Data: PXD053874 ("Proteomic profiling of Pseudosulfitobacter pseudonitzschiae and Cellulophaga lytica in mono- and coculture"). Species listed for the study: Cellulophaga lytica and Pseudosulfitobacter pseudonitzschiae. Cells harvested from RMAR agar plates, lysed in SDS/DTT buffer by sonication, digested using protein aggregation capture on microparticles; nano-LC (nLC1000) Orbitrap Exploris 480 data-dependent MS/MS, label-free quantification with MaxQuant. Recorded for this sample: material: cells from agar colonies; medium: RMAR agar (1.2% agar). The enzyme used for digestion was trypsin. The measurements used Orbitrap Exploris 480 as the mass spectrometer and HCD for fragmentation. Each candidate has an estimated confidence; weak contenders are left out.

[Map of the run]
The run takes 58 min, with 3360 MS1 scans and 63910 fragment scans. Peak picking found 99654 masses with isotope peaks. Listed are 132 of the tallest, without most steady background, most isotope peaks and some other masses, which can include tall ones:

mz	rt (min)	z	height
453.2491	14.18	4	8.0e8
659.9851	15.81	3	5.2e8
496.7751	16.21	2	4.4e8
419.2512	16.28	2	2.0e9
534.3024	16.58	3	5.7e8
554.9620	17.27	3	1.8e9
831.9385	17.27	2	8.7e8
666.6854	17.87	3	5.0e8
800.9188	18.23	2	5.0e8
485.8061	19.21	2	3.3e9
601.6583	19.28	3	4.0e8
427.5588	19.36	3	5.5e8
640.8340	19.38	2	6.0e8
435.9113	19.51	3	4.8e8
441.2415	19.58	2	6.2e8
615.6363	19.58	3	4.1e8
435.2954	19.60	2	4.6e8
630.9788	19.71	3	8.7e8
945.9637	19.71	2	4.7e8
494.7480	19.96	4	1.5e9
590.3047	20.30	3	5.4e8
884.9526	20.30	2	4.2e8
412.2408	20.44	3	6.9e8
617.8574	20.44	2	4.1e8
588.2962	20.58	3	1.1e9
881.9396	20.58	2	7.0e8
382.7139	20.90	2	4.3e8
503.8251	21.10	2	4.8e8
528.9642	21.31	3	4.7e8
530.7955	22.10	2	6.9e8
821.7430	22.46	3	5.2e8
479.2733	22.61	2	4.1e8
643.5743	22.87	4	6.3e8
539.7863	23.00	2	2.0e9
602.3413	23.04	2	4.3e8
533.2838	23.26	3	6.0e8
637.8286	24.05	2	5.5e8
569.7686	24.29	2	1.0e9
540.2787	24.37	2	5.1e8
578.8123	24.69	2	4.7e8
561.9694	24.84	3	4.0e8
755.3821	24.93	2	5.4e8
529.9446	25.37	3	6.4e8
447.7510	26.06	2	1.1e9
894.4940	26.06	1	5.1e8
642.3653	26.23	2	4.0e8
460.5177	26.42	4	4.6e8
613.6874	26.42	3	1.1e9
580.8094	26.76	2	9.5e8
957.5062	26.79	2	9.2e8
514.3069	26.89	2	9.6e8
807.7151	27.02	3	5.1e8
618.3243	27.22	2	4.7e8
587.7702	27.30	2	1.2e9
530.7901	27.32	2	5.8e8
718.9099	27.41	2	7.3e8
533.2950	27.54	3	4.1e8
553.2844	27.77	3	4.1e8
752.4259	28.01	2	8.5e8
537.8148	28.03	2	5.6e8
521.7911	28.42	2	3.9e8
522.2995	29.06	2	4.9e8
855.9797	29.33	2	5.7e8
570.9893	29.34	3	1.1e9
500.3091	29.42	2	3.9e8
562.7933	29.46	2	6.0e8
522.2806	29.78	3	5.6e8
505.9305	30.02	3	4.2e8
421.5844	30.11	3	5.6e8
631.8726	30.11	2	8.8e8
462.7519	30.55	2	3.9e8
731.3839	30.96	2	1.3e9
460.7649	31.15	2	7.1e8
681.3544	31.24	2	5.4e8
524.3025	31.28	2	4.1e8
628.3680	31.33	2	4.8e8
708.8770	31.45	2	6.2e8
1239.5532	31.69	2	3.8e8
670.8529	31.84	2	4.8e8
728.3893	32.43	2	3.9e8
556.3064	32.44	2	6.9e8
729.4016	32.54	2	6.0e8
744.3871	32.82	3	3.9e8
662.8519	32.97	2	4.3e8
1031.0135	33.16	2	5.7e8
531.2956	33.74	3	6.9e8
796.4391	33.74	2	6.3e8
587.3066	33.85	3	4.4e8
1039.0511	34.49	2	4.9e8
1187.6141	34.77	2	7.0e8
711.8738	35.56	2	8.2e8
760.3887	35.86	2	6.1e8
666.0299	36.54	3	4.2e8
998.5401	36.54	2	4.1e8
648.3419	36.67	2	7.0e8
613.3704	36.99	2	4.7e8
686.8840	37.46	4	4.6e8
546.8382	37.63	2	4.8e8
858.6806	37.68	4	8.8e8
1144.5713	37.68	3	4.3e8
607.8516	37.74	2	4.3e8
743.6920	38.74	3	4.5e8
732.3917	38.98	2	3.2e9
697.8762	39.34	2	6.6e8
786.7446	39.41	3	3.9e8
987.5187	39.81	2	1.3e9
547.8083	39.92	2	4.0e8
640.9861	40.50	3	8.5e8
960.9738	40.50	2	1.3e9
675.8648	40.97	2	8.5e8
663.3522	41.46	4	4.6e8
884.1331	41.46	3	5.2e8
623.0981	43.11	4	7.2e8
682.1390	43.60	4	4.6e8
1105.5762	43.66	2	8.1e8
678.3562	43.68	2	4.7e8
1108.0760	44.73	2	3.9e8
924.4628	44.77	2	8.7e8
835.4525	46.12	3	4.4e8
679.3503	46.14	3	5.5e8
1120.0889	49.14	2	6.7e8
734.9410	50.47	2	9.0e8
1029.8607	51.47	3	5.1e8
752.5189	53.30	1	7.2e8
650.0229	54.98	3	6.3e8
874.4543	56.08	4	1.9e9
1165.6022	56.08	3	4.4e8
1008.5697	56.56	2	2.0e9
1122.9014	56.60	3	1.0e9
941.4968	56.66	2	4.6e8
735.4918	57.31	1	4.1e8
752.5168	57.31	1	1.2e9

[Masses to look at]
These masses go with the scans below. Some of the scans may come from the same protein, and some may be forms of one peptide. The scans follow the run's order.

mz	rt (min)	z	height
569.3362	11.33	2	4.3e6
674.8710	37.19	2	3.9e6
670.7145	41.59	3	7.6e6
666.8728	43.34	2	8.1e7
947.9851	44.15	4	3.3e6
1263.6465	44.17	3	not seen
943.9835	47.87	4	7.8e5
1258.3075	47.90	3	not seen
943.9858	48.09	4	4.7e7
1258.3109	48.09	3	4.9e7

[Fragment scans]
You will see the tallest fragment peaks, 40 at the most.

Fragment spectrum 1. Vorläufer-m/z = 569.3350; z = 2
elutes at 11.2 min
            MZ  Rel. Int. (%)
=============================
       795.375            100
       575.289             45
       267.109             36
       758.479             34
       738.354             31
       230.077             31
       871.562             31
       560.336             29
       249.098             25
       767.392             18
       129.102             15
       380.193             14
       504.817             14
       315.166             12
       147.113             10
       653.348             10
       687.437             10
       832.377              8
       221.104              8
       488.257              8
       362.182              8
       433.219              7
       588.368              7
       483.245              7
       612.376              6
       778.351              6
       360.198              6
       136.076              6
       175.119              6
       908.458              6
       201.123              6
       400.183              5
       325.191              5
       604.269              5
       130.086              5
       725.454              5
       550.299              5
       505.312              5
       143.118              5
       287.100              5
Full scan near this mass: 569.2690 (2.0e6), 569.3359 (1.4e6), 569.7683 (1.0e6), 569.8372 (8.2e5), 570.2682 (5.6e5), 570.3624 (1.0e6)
Top candidate: EHIAVKEALK
Certainty: very strong
Assignments:
- 267.109: b2
- 758.479: y7
- 871.562: y8
- 249.098: b2-H2O
- 129.102: y1-H2O
- 380.193: b3
- 504.817: y9^2
- 147.113: y1
- 687.437: y6
- 362.182: b3-H2O
- 433.219: b4-H2O
- 588.368: y5
- 130.086: y1-NH3
- 550.299: b5
Probably mixed in: GGDLGYSQQGR, charge 2, m/z 569.27; its peaks: y1 175.119, b3 230.077, y3 360.198, b5 400.183, y4 488.257, y5 575.289, y6 738.354, y7 795.375, y8 908.458

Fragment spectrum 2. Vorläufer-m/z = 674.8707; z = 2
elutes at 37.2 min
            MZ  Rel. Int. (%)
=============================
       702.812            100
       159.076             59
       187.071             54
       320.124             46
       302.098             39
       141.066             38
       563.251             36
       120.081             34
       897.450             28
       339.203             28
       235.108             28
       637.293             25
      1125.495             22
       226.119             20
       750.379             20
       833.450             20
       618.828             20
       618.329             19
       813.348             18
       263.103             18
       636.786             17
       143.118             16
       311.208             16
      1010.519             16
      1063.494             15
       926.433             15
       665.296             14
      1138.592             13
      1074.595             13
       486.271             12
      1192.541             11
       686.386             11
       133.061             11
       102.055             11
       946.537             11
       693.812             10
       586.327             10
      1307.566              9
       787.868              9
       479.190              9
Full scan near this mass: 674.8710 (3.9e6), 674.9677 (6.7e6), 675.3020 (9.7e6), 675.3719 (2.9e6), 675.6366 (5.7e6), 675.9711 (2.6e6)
Top candidate: LPGALFIVDTM(ox)R
Certainty: very strong
Assignments:
- 120.081: F immonium
- 897.450: y7
- 339.203: b4
- 637.293: y5
- 750.379: y6
- 833.450: y7-CH4SO
- 618.828: y11^2 iso1
- 618.329: y11^2
- 311.208: a4
- 1010.519: y8
- 1138.592: y10
- 1074.595: y10-CH4SO
- 686.386: y6-CH4SO
- 946.537: y8-CH4SO
- 586.327: y11-CH4SO^2

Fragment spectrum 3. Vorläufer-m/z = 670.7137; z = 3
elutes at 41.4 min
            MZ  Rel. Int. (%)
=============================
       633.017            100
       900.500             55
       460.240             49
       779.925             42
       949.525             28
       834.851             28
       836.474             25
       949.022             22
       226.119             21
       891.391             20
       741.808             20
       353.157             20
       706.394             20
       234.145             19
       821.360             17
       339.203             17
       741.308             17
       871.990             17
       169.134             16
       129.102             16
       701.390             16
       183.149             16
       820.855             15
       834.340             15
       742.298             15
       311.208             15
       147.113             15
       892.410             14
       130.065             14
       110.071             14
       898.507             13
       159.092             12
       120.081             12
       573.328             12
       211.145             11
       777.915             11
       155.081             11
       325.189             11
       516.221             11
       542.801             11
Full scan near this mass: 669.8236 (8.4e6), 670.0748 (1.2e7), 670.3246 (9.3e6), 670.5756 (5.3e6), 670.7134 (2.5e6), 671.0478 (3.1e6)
Top candidate: LPGALFIVDTMREHIAVK
Certainty: strong
Assignments:
- 633.017: y17^3
- 900.500: y16^2
- 779.925: y13^2
- 949.525: y17^2 iso1
- 836.474: y14^2
- 949.022: y17^2
- 226.119: internal PGA
- 706.394: y12^2
- 339.203: b4
- 871.990: y15^2
- 129.102: y1-H2O
- 183.149: a2
- 311.208: a4
- 147.113: y1
- 110.071: H immonium
- 120.081: F immonium
- 211.145: b2
- 542.801: y9^2
Probably mixed in: TNHYWFDMNRDWLPVQLPESK, charge 4, m/z 669.82; its peaks: y2 234.145, b3 353.157, y4 460.240, b4 516.221, y5 573.328

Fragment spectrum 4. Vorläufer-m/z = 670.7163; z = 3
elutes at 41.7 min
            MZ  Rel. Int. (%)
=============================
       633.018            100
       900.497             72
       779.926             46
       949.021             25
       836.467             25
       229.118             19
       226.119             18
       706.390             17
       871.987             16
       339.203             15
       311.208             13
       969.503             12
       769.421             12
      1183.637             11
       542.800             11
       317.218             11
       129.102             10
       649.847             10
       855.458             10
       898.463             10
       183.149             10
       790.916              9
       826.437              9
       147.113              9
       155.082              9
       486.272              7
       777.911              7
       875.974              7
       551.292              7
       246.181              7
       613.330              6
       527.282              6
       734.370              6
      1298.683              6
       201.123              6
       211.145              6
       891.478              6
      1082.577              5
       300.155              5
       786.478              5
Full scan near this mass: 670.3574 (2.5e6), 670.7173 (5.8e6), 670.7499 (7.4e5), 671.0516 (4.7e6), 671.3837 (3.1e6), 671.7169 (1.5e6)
The same precursor as scan 3 and at about the same time. Shared peaks include scan 3's y9^2, y12^2, y13^2, y14^2, y15^2, y16^2, y17^2 and y17^3.
Top candidate: LPGALFIVDTMREHIAVK
Certainty: very strong
Assignments:
- 633.018: y17^3
- 900.497: y16^2
- 779.926: y13^2
- 949.021: y17^2
- 836.467: y14^2
- 226.119: internal PGA
- 706.390: y12^2
- 871.987: y15^2
- 339.203: b4
- 311.208: a4
- 542.800: y9^2
- 317.218: y3
- 129.102: y1-H2O
- 649.847: y11^2
- 183.149: a2
- 790.916: b14^2
- 147.113: y1
- 155.082: internal PG
- 486.272: internal PGALF
- 246.181: y2
- 1298.683: y11
- 211.145: b2

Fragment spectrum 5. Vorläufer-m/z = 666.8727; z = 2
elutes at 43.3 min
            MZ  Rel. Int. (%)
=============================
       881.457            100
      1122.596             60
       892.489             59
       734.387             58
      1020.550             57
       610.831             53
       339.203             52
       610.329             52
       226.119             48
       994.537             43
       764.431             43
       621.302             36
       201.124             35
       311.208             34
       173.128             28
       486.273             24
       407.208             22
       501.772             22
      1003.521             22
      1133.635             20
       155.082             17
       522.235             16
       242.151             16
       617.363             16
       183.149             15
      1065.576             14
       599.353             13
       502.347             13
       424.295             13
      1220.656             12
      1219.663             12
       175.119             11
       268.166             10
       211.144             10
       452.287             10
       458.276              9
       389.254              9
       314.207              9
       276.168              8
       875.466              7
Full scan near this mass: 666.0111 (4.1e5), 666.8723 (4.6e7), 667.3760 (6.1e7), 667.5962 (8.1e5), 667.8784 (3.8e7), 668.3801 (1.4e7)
Against scan 2, the neutral mass is about 16.00 Da lighter. Recurring here: scan 2's b4. Shifted by that mass: that scan's y5 to 621.302, y6 to 734.387, y7 to 881.457, y8 to 994.537, y10 to 1122.596.
Top candidate: LPGALFIVDTMR
Certainty: very strong
Assignments:
- 881.457: y7
- 1122.596: y10
- 734.387: y6
- 610.831: y11^2 iso1
- 339.203: b4
- 610.329: y11^2
- 226.119: internal PGA
- 994.537: y8
- 621.302: y5
- 311.208: a4
- 486.273: internal PGALF
- 407.208: y3
- 155.082: internal PG
- 522.235: y4
- 242.151: internal GAL
- 183.149: a2
- 1065.576: y9
- 599.353: b6
- 424.295: a5
- 1220.656: y11 iso1
- 1219.663: y11
- 175.119: y1
- 268.166: b3
- 211.144: b2
- 452.287: b5

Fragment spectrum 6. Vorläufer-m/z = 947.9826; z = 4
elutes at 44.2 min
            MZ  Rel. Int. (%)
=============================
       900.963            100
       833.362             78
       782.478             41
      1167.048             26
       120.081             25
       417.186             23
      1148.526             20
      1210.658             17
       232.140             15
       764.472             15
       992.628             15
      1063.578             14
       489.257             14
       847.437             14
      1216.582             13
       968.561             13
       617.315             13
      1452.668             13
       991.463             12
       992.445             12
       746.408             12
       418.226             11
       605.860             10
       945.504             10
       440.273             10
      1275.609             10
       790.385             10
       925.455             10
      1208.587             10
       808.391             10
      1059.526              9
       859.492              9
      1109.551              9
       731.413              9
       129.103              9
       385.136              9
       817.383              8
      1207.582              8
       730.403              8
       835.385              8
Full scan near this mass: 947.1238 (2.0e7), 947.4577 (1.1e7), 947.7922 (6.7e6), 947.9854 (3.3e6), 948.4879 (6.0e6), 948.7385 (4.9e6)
Top candidate: EALKLNIPIFAM(ox)VDTNSDPRPIDYIIPSNDDASK
Certainty: strong
Assignments:
- 900.963: y16^2
- 833.362: y8
- 782.478: b7
- 1167.048: y21^2
- 120.081: F immonium
- 417.186: y8^2
- 764.472: b7-H2O
- 992.628: b9
- 1216.582: y22^2
- 605.860: b11^2
- 440.273: b8^2
- 1059.526: y10
- 1109.551: y20^2
- 129.103: y1-H2O
- 1207.582: y22-H2O^2
Probably mixed in: SRDGIFNNSPWIDENFNTLQAWGR, charge 3, m/z 946.45; its peaks: y2 232.140, y4 489.257, y5 617.315, y6 730.403, b7 790.385, b9 991.463

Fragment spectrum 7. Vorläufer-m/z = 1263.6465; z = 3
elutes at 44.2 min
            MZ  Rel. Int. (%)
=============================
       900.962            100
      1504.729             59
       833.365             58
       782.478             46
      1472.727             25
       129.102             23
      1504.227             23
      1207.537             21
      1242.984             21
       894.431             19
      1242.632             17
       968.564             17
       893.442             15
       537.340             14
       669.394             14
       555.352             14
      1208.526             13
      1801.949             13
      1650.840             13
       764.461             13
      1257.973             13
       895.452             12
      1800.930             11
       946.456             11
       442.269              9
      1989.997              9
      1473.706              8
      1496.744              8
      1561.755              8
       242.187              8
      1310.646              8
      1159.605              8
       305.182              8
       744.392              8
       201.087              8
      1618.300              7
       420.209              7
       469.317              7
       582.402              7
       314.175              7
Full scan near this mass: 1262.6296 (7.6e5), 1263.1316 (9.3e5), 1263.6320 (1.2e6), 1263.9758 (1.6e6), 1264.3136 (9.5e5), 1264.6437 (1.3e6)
The same neutral mass as scan 6, at another charge and at about the same time. Recurring here: scan 6's b7, y8 and y16^2.
Top candidate: EALKLNIPIFAM(ox)VDTNSDPRPIDYIIPSNDDASK
Certainty: strong
Assignments:
- 900.962: y16^2
- 1504.729: y27^2 iso1
- 833.365: y8
- 782.478: b7
- 129.102: y1-H2O
- 1504.227: y27^2
- 537.340: b5-H2O
- 669.394: b6
- 555.352: b5
- 764.461: b7-H2O
- 1257.973: precursor-NH3^3
- 1800.930: y16
- 946.456: y9
- 442.269: b4
- 242.187: internal LK
- 305.182: y3
- 201.087: b2
- 420.209: y4
- 469.317: internal LKLN
- 314.175: b3

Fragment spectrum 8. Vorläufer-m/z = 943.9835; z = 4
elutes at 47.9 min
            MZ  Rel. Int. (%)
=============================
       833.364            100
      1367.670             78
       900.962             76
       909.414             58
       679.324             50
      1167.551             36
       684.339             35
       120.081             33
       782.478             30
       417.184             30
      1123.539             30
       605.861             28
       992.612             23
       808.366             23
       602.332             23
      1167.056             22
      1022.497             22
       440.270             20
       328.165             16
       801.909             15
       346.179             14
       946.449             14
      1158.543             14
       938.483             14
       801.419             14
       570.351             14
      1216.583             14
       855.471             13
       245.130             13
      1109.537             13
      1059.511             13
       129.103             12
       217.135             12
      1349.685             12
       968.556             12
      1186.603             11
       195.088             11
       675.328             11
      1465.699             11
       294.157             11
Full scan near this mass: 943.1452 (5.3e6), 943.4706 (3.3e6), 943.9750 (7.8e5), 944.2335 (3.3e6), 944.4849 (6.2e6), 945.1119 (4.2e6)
Relative to scan 6, this peptide measures about 16.00 Da lighter. Recurring here: that scan's b9, b11^2, y8, y8^2, y16^2, y20^2, y21^2 and y22^2.
Top candidate: EALKLNIPIFAMVDTNSDPRPIDYIIPSNDDASK
Certainty: strong
Assignments:
- 833.364: y8
- 900.962: y16^2
- 1167.551: y21^2 iso1
- 120.081: F immonium
- 782.478: b7
- 417.184: y8^2
- 605.861: b11^2
- 992.612: b9
- 1167.056: y21^2
- 440.270: b8^2
- 946.449: y9
- 1158.543: y21-NH3^2
- 570.351: b10^2
- 1216.583: y22^2
- 1109.537: y20^2
- 129.103: y1-H2O

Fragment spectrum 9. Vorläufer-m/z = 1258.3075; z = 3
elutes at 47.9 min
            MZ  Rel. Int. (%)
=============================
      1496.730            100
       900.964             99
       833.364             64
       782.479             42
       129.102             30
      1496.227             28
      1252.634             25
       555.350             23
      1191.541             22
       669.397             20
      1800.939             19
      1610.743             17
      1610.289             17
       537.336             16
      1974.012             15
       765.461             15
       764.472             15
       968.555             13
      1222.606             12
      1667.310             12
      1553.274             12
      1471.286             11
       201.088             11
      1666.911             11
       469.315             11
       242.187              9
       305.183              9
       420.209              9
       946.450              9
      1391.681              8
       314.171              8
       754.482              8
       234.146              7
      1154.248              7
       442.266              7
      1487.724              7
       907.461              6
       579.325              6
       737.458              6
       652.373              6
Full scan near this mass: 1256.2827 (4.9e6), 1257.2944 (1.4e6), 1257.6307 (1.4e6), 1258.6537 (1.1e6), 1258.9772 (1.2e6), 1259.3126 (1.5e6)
The same neutral mass as scan 8, in a different charge state and at about the same time. Shared peaks include that scan's b7, y8, y9 and y16^2.
Top candidate: EALKLNIPIFAMVDTNSDPRPIDYIIPSNDDASK
Certainty: strong
Assignments:
- 900.964: y16^2
- 833.364: y8
- 782.479: b7
- 129.102: y1-H2O
- 1496.227: y27^2
- 1252.634: precursor-NH3^3
- 555.350: b5
- 669.397: b6
- 1800.939: y16
- 537.336: b5-H2O
- 765.461: b7-NH3
- 764.472: b7-H2O
- 1222.606: y11
- 201.088: b2
- 469.315: internal LKLN
- 242.187: internal LK
- 305.183: y3
- 420.209: y4
- 946.450: y9
- 314.171: b3
- 754.482: a7
- 234.146: y2
- 442.266: b4
- 1487.724: y27-NH3^2
- 579.325: internal PRPID
- 652.373: b6-NH3

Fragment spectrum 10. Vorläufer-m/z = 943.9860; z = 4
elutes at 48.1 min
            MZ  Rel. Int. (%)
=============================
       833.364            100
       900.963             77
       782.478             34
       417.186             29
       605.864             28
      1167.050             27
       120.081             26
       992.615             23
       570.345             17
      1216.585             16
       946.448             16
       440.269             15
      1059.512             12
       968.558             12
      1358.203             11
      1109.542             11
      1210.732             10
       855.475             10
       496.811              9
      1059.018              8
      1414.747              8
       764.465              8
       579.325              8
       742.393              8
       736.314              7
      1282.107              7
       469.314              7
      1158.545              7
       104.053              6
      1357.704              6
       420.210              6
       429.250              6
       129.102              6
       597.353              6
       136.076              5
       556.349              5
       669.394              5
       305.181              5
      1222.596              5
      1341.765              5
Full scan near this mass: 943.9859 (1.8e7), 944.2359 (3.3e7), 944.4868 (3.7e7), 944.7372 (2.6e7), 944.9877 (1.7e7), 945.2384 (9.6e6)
Same precursor as scan 8 and at about the same time. Recurring here: that scan's b11^2, y8, y8^2, y9, y16^2, y20^2, y21^2 and y22^2.
Top candidate: EALKLNIPIFAMVDTNSDPRPIDYIIPSNDDASK
Certainty: very strong
Assignments:
- 833.364: y8
- 900.963: y16^2
- 782.478: b7
- 417.186: y8^2
- 605.864: b11^2
- 1167.050: y21^2
- 120.081: F immonium
- 992.615: b9
- 570.345: b10^2
- 1216.585: y22^2
- 946.448: y9
- 440.269: b8^2
- 1059.512: y19^2 iso1
- 1358.203: b24^2 iso1
- 1109.542: y20^2
- 1210.732: b11
- 496.811: b9^2
- 1059.018: y19^2
- 764.465: b7-H2O
- 579.325: internal PRPID
- 742.393: internal PRPIDY
- 736.314: y7
- 1282.107: y23^2
- 469.314: internal LKLN
- 1158.545: y21-NH3^2
- 104.053: M immonium
- 1357.704: b24^2
- 420.210: y4
- 429.250: internal PIFA
- 129.102: y1-H2O
- 597.353: b11-NH3^2
- 136.076: Y immonium
- 669.394: b6
- 305.181: y3
- 1222.596: y11
- 1341.765: b12

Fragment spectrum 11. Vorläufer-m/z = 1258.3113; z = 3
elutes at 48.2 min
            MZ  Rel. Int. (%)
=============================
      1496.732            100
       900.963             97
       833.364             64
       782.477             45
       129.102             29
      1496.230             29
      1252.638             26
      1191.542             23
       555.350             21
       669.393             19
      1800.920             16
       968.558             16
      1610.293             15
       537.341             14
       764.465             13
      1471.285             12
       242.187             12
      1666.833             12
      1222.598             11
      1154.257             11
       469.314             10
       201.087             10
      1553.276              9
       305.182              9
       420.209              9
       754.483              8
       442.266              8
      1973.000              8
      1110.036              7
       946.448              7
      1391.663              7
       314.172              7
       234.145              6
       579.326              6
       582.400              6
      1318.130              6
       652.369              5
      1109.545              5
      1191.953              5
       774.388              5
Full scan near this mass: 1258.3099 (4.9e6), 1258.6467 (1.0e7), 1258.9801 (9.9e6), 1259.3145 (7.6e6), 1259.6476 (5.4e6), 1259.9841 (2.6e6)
The same neutral mass as scan 10, at another charge and at about the same time. Recurring here: that scan's b7, y3, y4, y8, y9, y11, y16^2 and y20^2.
Top candidate: EALKLNIPIFAMVDTNSDPRPIDYIIPSNDDASK
Certainty: strong
Assignments:
- 900.963: y16^2
- 833.364: y8
- 782.477: b7
- 129.102: y1-H2O
- 1496.230: y27^2
- 1252.638: precursor-NH3^3
- 555.350: b5
- 669.393: b6
- 1800.920: y16
- 537.341: b5-H2O
- 764.465: b7-H2O
- 242.187: internal LK
- 1222.598: y11
- 469.314: internal LKLN
- 201.087: b2
- 305.182: y3
- 420.209: y4
- 754.483: a7
- 442.266: b4
- 1973.000: b18
- 946.448: y9
- 314.172: b3
- 234.145: y2
- 579.326: internal PRPID
- 652.369: b6-NH3
- 1109.545: y20^2
- 774.388: y14^2

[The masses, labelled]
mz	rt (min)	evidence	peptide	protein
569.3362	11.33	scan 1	EHIAVKEALK	rpsB
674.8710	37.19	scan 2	LPGALFIVDTM(ox)R	rpsB
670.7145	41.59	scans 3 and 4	LPGALFIVDTMREHIAVK	rpsB
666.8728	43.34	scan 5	LPGALFIVDTMR	rpsB
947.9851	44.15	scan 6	EALKLNIPIFAM(ox)VDTNSDPRPIDYIIPSNDDASK	rpsB
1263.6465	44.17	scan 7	EALKLNIPIFAM(ox)VDTNSDPRPIDYIIPSNDDASK	rpsB
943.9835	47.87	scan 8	EALKLNIPIFAMVDTNSDPRPIDYIIPSNDDASK	rpsB
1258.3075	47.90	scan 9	EALKLNIPIFAMVDTNSDPRPIDYIIPSNDDASK	rpsB
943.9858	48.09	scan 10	EALKLNIPIFAMVDTNSDPRPIDYIIPSNDDASK	rpsB
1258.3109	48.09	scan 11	EALKLNIPIFAMVDTNSDPRPIDYIIPSNDDASK	rpsB

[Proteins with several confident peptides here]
- Scans 1, 2, 3, 4, 5, 6, 7, 8, 9, 10 and 11: 4 peptides of Small ribosomal subunit protein uS2 (rpsB, F0RC28). These scans cover residues 158-209 of its 340 residues.